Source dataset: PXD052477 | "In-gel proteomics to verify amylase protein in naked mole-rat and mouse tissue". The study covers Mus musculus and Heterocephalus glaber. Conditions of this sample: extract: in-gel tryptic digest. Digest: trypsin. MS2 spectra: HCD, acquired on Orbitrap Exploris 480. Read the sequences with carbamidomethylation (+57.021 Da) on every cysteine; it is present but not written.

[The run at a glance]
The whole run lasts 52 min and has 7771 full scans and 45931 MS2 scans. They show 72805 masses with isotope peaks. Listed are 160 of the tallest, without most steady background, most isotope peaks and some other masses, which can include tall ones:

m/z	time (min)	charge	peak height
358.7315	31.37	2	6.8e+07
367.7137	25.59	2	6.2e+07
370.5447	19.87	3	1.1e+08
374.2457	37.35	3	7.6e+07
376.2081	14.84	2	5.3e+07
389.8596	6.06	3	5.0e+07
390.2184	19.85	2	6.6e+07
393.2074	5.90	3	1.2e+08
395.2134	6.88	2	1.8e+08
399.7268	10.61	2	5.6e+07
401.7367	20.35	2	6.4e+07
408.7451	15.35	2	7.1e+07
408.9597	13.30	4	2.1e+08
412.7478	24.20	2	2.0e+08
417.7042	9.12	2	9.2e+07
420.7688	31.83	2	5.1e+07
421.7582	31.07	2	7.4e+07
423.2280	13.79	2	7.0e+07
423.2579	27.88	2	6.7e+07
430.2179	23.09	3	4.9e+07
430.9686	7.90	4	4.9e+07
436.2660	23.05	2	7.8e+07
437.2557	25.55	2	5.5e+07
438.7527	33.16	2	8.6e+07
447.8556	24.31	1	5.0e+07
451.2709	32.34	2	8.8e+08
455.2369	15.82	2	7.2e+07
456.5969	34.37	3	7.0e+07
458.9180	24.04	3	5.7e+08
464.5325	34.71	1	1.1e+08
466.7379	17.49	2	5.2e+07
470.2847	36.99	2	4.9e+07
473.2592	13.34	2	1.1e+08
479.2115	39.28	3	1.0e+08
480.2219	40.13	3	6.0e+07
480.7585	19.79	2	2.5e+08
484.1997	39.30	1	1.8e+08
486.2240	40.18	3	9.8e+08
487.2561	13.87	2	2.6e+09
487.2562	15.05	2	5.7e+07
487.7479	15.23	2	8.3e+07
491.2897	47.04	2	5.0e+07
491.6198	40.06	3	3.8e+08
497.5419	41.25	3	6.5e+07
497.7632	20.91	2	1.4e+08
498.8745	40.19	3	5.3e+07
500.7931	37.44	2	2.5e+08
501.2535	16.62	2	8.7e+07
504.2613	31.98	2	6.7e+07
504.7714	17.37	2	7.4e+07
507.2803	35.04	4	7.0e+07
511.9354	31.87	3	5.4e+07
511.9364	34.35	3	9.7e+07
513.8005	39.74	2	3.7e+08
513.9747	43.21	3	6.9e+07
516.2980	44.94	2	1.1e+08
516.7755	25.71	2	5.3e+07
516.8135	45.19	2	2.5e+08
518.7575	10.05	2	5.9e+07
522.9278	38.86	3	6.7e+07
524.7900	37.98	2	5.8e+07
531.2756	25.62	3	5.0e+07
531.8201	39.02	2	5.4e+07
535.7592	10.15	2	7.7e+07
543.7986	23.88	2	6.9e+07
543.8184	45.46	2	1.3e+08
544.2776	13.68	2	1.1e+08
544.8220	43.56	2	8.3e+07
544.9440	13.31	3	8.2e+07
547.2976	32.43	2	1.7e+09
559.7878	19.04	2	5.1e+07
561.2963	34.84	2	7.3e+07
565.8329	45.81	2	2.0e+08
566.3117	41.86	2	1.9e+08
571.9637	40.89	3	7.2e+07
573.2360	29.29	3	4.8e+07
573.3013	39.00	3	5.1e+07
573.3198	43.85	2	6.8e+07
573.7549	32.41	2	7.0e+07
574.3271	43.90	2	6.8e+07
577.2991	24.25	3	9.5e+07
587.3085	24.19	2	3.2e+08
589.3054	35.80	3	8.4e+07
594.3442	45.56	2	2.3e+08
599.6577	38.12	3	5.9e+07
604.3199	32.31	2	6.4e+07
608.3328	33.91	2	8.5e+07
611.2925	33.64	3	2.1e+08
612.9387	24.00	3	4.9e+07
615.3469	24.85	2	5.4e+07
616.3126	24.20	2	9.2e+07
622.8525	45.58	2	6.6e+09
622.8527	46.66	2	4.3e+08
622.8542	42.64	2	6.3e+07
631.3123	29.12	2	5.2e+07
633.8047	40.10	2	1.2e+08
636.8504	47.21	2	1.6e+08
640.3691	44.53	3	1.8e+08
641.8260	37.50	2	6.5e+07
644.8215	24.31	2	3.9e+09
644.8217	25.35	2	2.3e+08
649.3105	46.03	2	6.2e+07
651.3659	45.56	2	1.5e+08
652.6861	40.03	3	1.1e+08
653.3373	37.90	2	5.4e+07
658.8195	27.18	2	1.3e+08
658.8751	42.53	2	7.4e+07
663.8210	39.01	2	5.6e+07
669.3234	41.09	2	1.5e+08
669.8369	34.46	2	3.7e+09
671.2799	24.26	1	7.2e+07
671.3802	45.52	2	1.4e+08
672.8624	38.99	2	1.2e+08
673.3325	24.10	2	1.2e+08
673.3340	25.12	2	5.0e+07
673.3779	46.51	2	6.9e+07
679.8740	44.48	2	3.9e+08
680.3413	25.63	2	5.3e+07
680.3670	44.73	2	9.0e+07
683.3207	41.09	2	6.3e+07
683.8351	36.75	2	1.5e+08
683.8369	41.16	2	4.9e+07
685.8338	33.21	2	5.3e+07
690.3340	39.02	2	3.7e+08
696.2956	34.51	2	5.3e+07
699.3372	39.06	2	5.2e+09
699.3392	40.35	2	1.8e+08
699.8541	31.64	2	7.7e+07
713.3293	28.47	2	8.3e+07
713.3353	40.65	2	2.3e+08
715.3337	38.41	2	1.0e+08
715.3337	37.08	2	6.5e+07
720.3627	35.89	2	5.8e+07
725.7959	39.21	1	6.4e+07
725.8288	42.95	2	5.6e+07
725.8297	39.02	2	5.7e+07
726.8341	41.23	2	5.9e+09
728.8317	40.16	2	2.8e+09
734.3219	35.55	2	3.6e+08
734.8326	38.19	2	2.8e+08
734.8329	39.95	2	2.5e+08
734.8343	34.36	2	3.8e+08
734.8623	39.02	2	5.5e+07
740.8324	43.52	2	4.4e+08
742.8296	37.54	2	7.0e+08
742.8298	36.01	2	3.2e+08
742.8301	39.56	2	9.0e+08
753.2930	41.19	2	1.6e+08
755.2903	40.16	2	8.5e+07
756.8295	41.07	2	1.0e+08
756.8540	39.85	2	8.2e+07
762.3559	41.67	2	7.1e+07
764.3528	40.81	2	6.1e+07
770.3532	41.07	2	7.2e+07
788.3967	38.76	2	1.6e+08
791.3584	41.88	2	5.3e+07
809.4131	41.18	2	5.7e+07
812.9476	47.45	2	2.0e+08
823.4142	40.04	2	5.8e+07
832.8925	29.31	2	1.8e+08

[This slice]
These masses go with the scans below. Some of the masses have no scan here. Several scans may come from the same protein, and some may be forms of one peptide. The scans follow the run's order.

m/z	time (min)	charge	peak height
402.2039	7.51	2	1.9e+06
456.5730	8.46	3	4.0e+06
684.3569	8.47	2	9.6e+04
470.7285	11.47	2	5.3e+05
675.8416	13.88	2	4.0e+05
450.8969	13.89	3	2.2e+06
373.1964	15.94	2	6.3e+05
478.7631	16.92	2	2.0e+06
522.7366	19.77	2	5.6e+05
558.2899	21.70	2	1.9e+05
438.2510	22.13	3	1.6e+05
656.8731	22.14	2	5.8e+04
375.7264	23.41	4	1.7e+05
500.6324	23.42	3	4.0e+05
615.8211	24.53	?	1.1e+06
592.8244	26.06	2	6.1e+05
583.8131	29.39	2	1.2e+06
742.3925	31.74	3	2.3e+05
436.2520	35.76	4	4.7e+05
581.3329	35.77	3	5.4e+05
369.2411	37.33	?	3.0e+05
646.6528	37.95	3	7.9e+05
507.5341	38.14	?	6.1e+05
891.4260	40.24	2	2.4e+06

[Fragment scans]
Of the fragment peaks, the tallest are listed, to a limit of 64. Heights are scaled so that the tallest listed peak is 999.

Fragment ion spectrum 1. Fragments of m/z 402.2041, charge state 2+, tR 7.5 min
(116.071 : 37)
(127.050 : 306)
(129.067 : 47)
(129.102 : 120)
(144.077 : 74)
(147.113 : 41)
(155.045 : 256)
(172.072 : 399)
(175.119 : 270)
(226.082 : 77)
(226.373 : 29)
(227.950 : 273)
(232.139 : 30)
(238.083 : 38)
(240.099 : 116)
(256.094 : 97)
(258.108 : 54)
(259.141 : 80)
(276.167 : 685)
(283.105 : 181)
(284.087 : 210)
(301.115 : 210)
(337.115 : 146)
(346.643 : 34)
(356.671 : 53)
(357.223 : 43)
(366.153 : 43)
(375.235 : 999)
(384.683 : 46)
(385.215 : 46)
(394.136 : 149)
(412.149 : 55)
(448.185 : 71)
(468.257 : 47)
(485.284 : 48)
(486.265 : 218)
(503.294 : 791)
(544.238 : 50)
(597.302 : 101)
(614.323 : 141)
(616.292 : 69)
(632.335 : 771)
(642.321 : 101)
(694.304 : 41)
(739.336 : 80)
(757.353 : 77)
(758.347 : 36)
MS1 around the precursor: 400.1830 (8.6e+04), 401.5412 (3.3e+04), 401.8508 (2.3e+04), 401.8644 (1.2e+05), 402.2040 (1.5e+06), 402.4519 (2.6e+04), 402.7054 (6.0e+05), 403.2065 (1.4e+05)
First choice: GNEQVTR (99%)
Protein: Ribosomal RNA processing protein 1 homolog A isoform X1 (Rrp1, A0AAX6QVI6, Heterocephalus glaber)
Labelled peaks:
175.119 y_1
276.167 y_2
375.235 y_3
503.294 y_4
632.335 y_5
172.072 b_2
301.115 b_3
259.141 y_2-NH3
357.223 y_3-H2O
485.284 y_4-H2O
486.265 y_4-NH3
614.323 y_5-H2O
155.045 b_2-NH3
283.105 b_3-H2O
284.087 b_3-NH3
412.149 b_4-NH3
144.077 a_2
240.099 int. EQ-H2O
258.108 int. EQ

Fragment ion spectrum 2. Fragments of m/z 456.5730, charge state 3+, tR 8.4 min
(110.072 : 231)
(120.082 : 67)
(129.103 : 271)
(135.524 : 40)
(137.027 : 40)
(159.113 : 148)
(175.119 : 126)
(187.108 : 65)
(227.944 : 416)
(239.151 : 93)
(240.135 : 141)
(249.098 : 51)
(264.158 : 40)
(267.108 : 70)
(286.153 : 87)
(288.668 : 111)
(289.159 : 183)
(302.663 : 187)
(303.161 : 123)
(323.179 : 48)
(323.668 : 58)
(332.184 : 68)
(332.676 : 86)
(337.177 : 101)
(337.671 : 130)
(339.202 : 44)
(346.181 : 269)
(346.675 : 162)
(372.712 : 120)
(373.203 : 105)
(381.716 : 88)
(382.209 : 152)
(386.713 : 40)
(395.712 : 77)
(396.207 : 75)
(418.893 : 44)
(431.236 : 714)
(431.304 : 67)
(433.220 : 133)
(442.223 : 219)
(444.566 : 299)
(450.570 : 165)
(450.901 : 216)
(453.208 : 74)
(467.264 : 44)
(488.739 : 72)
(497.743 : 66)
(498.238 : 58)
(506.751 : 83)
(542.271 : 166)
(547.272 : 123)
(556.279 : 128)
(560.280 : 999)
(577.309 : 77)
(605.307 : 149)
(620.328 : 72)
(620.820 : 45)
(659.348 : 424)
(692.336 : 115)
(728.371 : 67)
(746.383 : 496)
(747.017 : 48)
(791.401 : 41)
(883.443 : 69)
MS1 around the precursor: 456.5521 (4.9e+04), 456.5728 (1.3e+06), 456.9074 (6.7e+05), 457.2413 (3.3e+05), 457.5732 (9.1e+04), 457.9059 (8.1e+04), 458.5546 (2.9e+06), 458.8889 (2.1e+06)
First choice: QKVEHSVEGAQR (99%)
Protein: Junctophilin (Jph2, A0AAX6PSA0, Heterocephalus glaber)
Labelled peaks:
175.119 y_1
431.236 y_4
560.280 y_5
659.348 y_6
746.383 y_7
883.443 y_8
442.223 y_8 2+
506.751 y_9 2+
556.279 y_10 2+
620.328 y_11 2+
286.153 y_2-NH3
542.271 y_5-H2O
728.371 y_7-H2O
433.220 y_8-H2O 2+
547.272 y_10-H2O 2+
239.151 b_2-H2O
240.135 b_2-NH3
339.202 b_3-NH3
467.264 b_4-H2O
605.307 b_5-NH3
302.663 b_5-H2O 2+
303.161 b_5-NH3 2+
692.336 b_6-NH3
346.181 b_6-H2O 2+
346.675 b_6-NH3 2+
791.401 b_7-NH3
395.712 b_7-H2O 2+
396.207 b_7-NH3 2+
450.570 p-H2O 3+
450.901 p-NH3 3+
159.113 int. SV-CO
187.108 int. SV
249.098 int. EH-H2O
267.108 int. EH
453.208 int. VEHS
110.072 H immonium

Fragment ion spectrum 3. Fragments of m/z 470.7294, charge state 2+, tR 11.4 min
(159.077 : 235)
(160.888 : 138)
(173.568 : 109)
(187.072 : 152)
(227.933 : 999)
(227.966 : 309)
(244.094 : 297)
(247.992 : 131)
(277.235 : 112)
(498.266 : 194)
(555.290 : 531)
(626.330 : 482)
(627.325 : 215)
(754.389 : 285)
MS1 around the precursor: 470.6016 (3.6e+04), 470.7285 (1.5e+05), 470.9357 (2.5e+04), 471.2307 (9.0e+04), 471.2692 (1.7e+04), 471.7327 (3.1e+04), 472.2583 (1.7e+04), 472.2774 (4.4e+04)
First choice: DAGAAGPPER (99%)
Protein: Junctophilin (Jph2, A0AAX6PSA0, Heterocephalus glaber)
Labelled peaks:
498.266 y_4
555.290 y_5
626.330 y_6
754.389 y_8
187.072 b_2
244.094 b_3
159.077 a_2

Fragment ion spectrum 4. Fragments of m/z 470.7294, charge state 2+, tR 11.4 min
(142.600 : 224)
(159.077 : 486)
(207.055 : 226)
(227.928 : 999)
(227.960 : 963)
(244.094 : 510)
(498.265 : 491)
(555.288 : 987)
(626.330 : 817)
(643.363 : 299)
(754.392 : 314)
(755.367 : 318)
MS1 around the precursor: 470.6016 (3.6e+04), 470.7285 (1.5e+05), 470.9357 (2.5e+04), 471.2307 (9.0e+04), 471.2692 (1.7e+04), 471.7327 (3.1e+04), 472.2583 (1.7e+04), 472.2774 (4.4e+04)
The same precursor as scan 3 and at about the same time. Shared peaks include that scan's b_3, y_4, y_5, y_6 and y_8.
First choice: DAGAAGPPER (99%)
Protein: Junctophilin (Jph2, A0AAX6PSA0, Heterocephalus glaber)
Labelled peaks:
498.265 y_4
555.288 y_5
626.330 y_6
754.392 y_8
244.094 b_3
159.077 a_2

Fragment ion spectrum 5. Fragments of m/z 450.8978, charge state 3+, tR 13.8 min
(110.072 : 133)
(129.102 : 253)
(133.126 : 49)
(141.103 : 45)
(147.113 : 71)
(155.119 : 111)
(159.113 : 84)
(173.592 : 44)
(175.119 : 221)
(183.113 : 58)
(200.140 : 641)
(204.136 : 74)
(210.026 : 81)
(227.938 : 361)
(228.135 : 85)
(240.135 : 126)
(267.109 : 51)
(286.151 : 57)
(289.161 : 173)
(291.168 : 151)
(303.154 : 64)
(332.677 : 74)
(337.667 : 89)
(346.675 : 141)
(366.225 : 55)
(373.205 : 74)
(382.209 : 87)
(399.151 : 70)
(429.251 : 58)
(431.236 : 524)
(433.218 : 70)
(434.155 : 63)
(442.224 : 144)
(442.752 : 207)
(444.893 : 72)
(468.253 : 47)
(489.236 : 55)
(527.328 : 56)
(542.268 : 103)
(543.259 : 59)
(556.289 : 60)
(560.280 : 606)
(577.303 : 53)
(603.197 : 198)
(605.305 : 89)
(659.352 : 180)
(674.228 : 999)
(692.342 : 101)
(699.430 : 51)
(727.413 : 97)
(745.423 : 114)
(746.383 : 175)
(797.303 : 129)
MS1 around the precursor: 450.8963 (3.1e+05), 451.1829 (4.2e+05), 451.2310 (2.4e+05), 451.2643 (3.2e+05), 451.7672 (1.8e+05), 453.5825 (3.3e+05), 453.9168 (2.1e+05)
Against scan 2, the neutral mass is about 17.03 Da lighter. The peaks in common include that scan's y_1, y_4, y_5, y_6, y_7, y_8 2+ and y_10 2+.
First choice: [Gln->pyro-Glu]-QKVEHSVEGAQR (99%)
Protein: Junctophilin (Jph2, A0AAX6PSA0, Heterocephalus glaber)
Labelled peaks:
175.119 y_1
431.236 y_4
560.280 y_5
659.352 y_6
746.383 y_7
442.224 y_8 2+
556.289 y_10 2+
240.135 b_2
468.253 b_4
605.305 b_5
303.154 b_5 2+
692.342 b_6
346.675 b_6 2+
489.236 b_9 2+
286.151 y_2-NH3
542.268 y_5-H2O
543.259 y_5-NH3
433.218 y_8-H2O 2+
337.667 b_6-H2O 2+
444.893 p-H2O 3+
110.072 H immonium

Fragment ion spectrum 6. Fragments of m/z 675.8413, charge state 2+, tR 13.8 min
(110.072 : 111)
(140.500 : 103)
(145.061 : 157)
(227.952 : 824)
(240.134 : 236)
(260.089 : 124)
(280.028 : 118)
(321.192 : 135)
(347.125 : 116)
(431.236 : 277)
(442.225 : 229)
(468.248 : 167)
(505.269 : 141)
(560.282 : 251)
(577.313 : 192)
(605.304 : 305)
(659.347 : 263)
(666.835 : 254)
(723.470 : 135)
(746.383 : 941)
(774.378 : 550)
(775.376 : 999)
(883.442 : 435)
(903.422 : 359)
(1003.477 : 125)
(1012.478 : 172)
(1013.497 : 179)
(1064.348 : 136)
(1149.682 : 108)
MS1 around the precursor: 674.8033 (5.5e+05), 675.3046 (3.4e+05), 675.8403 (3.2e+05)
The same neutral mass as scan 5, at another charge and at about the same time. Shared peaks include scan 5's b_2, b_4, b_5, y_4, y_5, y_6, y_7 and y_8 2+.
First choice: [Gln->pyro-Glu]-QKVEHSVEGAQR (99%)
Protein: Junctophilin (Jph2, A0AAX6PSA0, Heterocephalus glaber)
Labelled peaks:
431.236 y_4
560.282 y_5
659.347 y_6
746.383 y_7
883.442 y_8
442.225 y_8 2+
1012.478 y_9
240.134 b_2
468.248 b_4
605.304 b_5
321.192 b_3-H2O
774.378 b_7-NH3
903.422 b_8-NH3
577.313 a_5
666.835 p-H2O 2+
110.072 H immonium

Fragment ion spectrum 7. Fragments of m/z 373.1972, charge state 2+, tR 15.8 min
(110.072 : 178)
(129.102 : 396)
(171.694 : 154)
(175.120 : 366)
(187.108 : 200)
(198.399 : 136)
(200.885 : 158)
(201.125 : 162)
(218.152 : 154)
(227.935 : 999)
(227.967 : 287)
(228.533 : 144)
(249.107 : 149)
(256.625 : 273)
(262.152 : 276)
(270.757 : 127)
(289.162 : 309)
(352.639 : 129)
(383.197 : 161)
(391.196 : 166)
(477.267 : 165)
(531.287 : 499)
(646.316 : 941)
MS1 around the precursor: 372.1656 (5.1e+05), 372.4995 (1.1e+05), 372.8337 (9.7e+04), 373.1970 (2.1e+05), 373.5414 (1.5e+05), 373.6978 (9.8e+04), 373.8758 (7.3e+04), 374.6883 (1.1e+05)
First choice: unidentified

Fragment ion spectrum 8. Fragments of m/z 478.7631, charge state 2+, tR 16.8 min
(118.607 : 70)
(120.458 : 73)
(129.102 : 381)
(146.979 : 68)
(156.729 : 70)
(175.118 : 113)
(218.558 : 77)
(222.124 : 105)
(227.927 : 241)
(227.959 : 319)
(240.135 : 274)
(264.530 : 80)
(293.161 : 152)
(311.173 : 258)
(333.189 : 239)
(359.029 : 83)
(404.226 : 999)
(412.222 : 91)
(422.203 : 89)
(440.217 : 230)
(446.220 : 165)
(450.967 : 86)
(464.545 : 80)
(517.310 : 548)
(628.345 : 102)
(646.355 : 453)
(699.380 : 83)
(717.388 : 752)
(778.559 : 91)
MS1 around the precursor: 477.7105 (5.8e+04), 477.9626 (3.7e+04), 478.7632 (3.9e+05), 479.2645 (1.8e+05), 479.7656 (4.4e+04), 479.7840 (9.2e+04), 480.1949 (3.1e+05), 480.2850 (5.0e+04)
First choice: [Gln->pyro-Glu]-QKAEIAASR (99%)
Protein: Junctophilin (Jph2, A0AAX6PSA0, Heterocephalus glaber) (or a close relative)
Labelled peaks:
175.118 y_1
333.189 y_3
404.226 y_4
517.310 y_5
646.355 y_6
717.388 y_7
240.135 b_2
311.173 b_3
440.217 b_4
628.345 y_6-H2O
699.380 y_7-H2O
222.124 b_2-H2O
293.161 b_3-H2O
422.203 b_4-H2O
412.222 a_4

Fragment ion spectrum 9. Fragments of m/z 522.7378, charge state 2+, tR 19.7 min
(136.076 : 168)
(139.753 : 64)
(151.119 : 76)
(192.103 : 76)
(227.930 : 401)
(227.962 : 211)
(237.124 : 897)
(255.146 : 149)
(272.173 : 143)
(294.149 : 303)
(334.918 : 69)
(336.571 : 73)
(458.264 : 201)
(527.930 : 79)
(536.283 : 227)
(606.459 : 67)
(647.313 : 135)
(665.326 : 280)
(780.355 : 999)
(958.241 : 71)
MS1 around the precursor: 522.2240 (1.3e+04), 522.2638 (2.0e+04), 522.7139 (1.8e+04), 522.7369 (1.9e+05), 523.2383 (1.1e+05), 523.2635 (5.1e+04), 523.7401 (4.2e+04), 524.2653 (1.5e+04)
First choice: TYDETYPR (99%)
Protein: Protein phosphatase 1 regulatory subunit (PPP1R12A, G5C9J2, Heterocephalus glaber)
Labelled peaks:
272.173 y_2
536.283 y_4
665.326 y_5
780.355 y_6
255.146 y_2-NH3
647.313 y_5-H2O
237.124 a_2
136.076 Y immonium

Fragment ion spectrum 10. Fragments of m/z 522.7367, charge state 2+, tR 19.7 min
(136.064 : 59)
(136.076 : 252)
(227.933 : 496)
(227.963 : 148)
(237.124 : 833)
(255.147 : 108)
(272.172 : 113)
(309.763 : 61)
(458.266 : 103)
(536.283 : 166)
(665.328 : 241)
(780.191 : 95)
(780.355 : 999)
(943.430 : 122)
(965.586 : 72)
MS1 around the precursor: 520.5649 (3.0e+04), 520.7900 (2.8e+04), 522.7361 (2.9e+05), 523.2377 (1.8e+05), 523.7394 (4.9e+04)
Same precursor as scan 9 and at about the same time. The peaks in common include that scan's y_2, y_4, y_5 and y_6.
First choice: TYDETYPR (99%)
Protein: Protein phosphatase 1 regulatory subunit (PPP1R12A, G5C9J2, Heterocephalus glaber)
Labelled peaks:
272.172 y_2
536.283 y_4
665.328 y_5
780.355 y_6
255.147 y_2-NH3
237.124 a_2
136.076 Y immonium

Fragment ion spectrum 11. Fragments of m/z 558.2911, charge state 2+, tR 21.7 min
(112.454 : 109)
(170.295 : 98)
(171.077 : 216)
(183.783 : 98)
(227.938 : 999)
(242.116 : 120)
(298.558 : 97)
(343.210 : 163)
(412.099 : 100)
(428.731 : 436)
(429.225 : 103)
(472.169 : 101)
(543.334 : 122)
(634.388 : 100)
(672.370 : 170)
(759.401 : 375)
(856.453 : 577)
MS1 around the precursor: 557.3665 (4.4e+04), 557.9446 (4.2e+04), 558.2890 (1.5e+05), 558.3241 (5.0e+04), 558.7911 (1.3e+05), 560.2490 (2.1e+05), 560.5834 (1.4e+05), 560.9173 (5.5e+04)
First choice: STAPSESLPAR (99%)
Protein: Ankyrin repeat and SOCS box protein 2 (Asb2, A0AAX6NUD7, Heterocephalus glaber)
Labelled peaks:
343.210 y_3
672.370 y_6
759.401 y_7
856.453 y_8
428.731 y_8 2+
171.077 b_2-H2O
242.116 b_3-H2O

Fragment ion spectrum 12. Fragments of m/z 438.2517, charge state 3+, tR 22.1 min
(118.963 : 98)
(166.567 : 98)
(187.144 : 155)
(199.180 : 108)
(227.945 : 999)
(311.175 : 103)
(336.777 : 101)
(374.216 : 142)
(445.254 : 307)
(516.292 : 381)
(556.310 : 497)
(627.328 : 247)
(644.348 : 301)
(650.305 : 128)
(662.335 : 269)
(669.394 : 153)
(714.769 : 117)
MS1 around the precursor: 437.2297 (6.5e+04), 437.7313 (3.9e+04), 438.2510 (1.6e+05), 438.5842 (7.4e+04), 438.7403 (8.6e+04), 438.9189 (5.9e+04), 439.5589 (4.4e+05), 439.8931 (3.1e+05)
First choice: KALQDLQAAQAR (90%)
Protein: KN motif and ankyrin repeat domain-containing protein 2 (Kank2, A0AAX6RXG1, Heterocephalus glaber)
Labelled peaks:
374.216 y_3
445.254 y_4
516.292 y_5
644.348 y_6
556.310 b_5
669.394 b_6
627.328 y_6-NH3

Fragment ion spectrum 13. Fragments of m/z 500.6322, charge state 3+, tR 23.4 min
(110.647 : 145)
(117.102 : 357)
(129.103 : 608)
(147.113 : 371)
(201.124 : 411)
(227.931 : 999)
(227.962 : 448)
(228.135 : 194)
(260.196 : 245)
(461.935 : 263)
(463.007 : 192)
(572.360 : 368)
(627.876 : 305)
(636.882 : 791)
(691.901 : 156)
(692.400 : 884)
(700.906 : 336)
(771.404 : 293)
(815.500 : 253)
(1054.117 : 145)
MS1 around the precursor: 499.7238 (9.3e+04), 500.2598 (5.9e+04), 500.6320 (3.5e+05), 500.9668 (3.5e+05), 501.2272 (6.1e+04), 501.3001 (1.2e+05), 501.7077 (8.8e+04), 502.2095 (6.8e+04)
First choice: VQESLKKQEGLLK (95%)
Protein: Programmed cell death 6-interacting protein (GW7_21418, G5BIU2, Heterocephalus glaber)
Labelled peaks:
147.113 y_1
260.196 y_2
815.500 y_7
572.360 y_10 2+
636.882 y_11 2+
700.906 y_12 2+
228.135 b_2
129.103 y_1-H2O
627.876 y_11-H2O 2+
691.901 y_12-H2O 2+
692.400 y_12-NH3 2+
201.124 int. SL

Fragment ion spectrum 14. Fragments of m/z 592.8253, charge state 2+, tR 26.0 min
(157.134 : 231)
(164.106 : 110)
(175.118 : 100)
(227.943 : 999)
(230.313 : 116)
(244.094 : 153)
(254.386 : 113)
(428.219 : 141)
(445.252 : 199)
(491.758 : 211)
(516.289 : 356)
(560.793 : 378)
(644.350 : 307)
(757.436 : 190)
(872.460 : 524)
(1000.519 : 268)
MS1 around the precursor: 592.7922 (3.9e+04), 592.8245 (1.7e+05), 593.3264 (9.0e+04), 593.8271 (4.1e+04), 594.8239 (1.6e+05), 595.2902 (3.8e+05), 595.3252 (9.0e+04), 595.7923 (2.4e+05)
Against scan 12, this peptide measures about 128.10 Da lighter. Shared peaks include that scan's y_4, y_5 and y_6. Shifted by that mass: scan 12's b_5 to 428.219 (b_4 here).
First choice: ALQDLQAAQAR (99%)
Protein: KN motif and ankyrin repeat domain-containing protein 2 (Kank2, A0AAX6RXG1, Heterocephalus glaber)
Labelled peaks:
175.118 y_1
445.252 y_4
516.289 y_5
644.350 y_6
757.436 y_7
872.460 y_8
1000.519 y_9
428.219 b_4
491.758 y_9-H2O 2+
157.134 a_2
244.094 int. QD

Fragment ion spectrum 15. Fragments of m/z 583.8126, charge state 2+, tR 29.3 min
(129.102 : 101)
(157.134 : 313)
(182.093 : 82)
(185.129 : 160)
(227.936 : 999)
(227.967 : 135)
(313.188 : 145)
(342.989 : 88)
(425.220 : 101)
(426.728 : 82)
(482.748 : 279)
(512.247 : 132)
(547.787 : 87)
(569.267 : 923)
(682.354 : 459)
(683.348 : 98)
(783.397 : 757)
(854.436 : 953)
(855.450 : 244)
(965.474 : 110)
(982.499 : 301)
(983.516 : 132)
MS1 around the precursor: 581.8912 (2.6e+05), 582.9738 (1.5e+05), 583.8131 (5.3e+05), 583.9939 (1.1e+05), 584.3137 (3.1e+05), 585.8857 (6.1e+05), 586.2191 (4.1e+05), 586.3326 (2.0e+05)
First choice: ALQATIGSSYR (99%)
Protein: Lysosome-associated membrane glycoprotein 1 (LAMP1, A0A0N8ESE3, Heterocephalus glaber)
Labelled peaks:
425.220 y_3
512.247 y_4
569.267 y_5
682.354 y_6
783.397 y_7
854.436 y_8
982.499 y_9
185.129 b_2
313.188 b_3
965.474 y_9-NH3
482.748 y_9-H2O 2+
157.134 a_2

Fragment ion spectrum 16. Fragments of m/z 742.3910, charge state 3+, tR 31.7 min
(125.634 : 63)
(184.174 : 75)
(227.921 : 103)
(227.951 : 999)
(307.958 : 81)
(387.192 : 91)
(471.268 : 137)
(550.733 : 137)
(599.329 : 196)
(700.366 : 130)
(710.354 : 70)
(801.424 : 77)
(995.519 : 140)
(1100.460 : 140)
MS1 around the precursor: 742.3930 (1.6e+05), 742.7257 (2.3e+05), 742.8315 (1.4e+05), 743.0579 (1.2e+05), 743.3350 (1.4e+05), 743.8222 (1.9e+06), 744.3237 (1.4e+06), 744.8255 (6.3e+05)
First choice: VVEGPREVEVAASTTTGAPAQR (60%)
Protein: KN motif and ankyrin repeat domain-containing protein 2 (Kank2, A0AAX6RXG1, Heterocephalus glaber), if the peptide is right
Labelled peaks:
471.268 y_4
599.329 y_6
801.424 y_8
995.519 b_9

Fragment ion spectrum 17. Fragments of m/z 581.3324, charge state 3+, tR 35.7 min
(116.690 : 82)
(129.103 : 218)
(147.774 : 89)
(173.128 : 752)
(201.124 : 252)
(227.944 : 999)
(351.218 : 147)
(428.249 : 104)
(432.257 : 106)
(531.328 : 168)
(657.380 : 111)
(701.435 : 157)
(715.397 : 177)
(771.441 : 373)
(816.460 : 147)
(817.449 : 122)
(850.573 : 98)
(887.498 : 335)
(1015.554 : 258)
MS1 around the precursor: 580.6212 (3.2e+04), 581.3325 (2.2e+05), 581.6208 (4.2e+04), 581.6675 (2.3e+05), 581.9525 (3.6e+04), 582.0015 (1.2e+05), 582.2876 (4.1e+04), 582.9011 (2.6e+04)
First choice: TVLDKAVQADGLVKER (99%)
Protein: Programmed cell death 6-interacting protein (GW7_21418, G5BIU2, Heterocephalus glaber)
Labelled peaks:
432.257 y_3
531.328 y_4
701.435 y_6
351.218 y_6 2+
816.460 y_7
887.498 y_8
1015.554 y_9
657.380 y_12 2+
771.441 y_14 2+
201.124 b_2
428.249 b_8 2+
173.128 a_2

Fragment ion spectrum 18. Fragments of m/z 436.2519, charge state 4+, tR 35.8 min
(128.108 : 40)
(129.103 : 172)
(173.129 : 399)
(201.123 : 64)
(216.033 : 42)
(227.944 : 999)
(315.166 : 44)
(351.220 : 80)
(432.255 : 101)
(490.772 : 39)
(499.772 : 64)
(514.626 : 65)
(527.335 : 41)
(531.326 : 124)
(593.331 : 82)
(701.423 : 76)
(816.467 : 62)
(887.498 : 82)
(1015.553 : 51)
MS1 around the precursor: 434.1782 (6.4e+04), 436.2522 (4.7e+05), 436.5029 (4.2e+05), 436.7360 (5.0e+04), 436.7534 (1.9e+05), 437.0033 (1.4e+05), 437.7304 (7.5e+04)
Same neutral mass as scan 17, at another charge and at about the same time. Recurring here: scan 17's b_2, y_3, y_4, y_6, y_6 2+, y_7, y_8 and y_9.
First choice: TVLDKAVQADGLVKER (99%)
Protein: Programmed cell death 6-interacting protein (GW7_21418, G5BIU2, Heterocephalus glaber)
Labelled peaks:
432.255 y_3
531.326 y_4
701.423 y_6
351.220 y_6 2+
816.467 y_7
887.498 y_8
1015.553 y_9
593.331 y_11 2+
514.626 y_14 3+
201.123 b_2
499.772 y_9-NH3 2+
173.129 a_2
315.166 int. DKA

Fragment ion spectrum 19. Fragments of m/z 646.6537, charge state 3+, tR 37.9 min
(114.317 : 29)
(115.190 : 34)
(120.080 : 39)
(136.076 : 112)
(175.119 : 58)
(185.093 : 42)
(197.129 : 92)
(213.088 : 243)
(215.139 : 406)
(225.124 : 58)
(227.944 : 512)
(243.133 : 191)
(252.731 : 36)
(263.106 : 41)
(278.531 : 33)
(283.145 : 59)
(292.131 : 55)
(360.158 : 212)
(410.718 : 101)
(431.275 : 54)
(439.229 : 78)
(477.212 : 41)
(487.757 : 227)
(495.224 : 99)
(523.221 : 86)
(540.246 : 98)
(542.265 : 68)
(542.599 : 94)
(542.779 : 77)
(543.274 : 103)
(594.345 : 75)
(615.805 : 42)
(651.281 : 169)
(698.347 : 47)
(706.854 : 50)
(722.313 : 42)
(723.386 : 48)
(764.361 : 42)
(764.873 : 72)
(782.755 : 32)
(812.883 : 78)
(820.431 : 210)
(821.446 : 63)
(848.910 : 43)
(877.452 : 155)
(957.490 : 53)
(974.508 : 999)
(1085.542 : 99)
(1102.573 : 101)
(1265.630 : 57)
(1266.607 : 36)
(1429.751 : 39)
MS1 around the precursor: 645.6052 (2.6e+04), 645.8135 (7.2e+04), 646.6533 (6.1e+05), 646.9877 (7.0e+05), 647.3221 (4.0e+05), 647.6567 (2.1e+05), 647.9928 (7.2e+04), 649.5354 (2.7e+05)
First choice: ELAPDFYQPGPEYQKR (99%)
Protein: Junctophilin (Jph2, A0AAX6PSA0, Heterocephalus glaber)
Labelled peaks:
175.119 y_1
431.275 y_3
594.345 y_4
723.386 y_5
820.431 y_6
410.718 y_6 2+
877.452 y_7
439.229 y_7 2+
974.508 y_8
487.757 y_8 2+
1102.573 y_9
1265.630 y_10
706.854 y_11 2+
764.361 y_12 2+
812.883 y_13 2+
542.265 y_13 3+
243.133 b_2
957.490 y_8-NH3
1085.542 y_9-NH3
542.779 y_9-H2O 2+
543.274 y_9-NH3 2+
698.347 y_11-NH3 2+
225.124 b_2-H2O
215.139 a_2
185.093 int. PD-CO
213.088 int. PD
292.131 int. YQ
360.158 int. PDF
523.221 int. PDFY
651.281 int. PDFYQ
120.080 F immonium
136.076 Y immonium
542.599 y_13 3+ isotope

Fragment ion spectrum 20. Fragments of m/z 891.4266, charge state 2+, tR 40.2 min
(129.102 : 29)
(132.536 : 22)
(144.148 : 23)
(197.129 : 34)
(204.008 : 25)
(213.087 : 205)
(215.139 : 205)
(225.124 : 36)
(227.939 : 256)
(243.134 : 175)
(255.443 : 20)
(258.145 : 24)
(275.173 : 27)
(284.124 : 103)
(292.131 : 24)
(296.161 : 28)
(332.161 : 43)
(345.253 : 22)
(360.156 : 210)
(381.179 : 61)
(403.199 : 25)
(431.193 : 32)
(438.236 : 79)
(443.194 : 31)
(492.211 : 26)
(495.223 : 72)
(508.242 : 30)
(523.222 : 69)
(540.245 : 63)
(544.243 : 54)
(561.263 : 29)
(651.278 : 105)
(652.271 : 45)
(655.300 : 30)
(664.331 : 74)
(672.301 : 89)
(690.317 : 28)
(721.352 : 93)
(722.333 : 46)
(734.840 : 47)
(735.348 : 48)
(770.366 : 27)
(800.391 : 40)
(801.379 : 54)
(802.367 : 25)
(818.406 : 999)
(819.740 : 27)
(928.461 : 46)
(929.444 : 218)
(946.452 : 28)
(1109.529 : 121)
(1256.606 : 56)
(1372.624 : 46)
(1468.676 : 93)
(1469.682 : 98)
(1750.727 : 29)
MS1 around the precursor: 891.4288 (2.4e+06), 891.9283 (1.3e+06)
Relative to scan 19, the neutral mass is about 156.10 Da lighter. The peaks in common include scan 19's b_2. Moved by the same mass: that scan's y_3 to 275.173 (y_2 here), y_4 to 438.236 (y_3 here), y_6 to 664.331 (y_5 here), y_7 to 721.352 (y_6 here), y_8 to 818.406 (y_7 here).
First choice: ELAPDFYQPGPEYQK (99%)
Protein: Junctophilin (Jph2, A0AAX6PSA0, Heterocephalus glaber)
Labelled peaks:
275.173 y_2
438.236 y_3
664.331 y_5
721.352 y_6
818.406 y_7
946.452 y_8
1109.529 y_9
1256.606 y_10
1468.676 y_12
734.840 y_12 2+
770.366 y_13 2+
243.134 b_2
129.102 y_1-H2O
258.145 y_2-NH3
800.391 y_7-H2O
801.379 y_7-NH3
928.461 y_8-H2O
929.444 y_8-NH3
225.124 b_2-H2O
296.161 b_3-H2O
508.242 b_5-H2O
655.300 b_6-H2O
215.139 a_2
213.087 int. PD
284.124 int. APD
292.131 int. YQ
360.156 int. PDF
381.179 int. PGPE
431.193 int. APDF
523.222 int. PDFY
544.243 int. PGPEY
651.278 int. PDFYQ
672.301 int. PGPEYQ
735.348 y_12 2+ isotope
1469.682 y_12 isotope

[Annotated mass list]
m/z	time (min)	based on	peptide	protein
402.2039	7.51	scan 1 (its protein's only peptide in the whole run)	GNEQVTR	Rrp1 (rests on one peptide)
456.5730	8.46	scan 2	QKVEHSVEGAQR	Jph2
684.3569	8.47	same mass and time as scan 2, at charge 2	QKVEHSVEGAQR	Jph2
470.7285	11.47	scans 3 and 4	DAGAAGPPER	Jph2
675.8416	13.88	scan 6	[Gln->pyro-Glu]-QKVEHSVEGAQR	Jph2
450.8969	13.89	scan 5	[Gln->pyro-Glu]-QKVEHSVEGAQR	Jph2
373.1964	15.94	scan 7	unknown	-
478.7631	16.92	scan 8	[Gln->pyro-Glu]-QKAEIAASR	Jph2 (or a close relative)
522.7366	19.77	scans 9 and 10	TYDETYPR	PPP1R12A
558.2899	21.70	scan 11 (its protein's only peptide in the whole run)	STAPSESLPAR	Asb2 (rests on one peptide)
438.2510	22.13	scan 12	KALQDLQAAQAR	Kank2
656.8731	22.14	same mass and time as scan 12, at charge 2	KALQDLQAAQAR	Kank2
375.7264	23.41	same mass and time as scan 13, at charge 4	VQESLKKQEGLLK	Programmed cell death 6-interacting protein (G5BIU2)
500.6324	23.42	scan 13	VQESLKKQEGLLK	Programmed cell death 6-interacting protein (G5BIU2)
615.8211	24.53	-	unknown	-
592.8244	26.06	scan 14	ALQDLQAAQAR	Kank2
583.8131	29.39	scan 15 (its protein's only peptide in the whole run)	ALQATIGSSYR	LAMP1 (rests on one peptide)
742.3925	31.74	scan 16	VVEGPREVEVAASTTTGAPAQR (uncertain)	Kank2, if the peptide is right
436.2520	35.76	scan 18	TVLDKAVQADGLVKER	Programmed cell death 6-interacting protein (G5BIU2)
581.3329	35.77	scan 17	TVLDKAVQADGLVKER	Programmed cell death 6-interacting protein (G5BIU2)
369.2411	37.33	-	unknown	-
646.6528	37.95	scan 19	ELAPDFYQPGPEYQKR	Jph2
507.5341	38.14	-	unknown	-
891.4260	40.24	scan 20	ELAPDFYQPGPEYQK	Jph2

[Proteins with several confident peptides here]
- Scans 2, 3, 4, 5, 6, 8, 19 and 20: 5 peptides of Junctophilin (Jph2, A0AAX6PSA0, Heterocephalus glaber). These scans cover residues 363-374, 381-389, 420-435 and 455-464 of its 696 residues. 1 of the peptides could also come from a close relative.
- Scans 12 and 14: 2 peptides of KN motif and ankyrin repeat domain-containing protein 2 (Kank2, A0AAX6RXG1, Heterocephalus glaber). These scans cover residues 301-312 of its 835 residues. Scan 16 may belong here too.
- Scans 13, 17 and 18: 2 peptides of Programmed cell death 6-interacting protein (GW7_21418, G5BIU2, Heterocephalus glaber). These scans cover residues 524-539 and 642-654 of its 895 residues.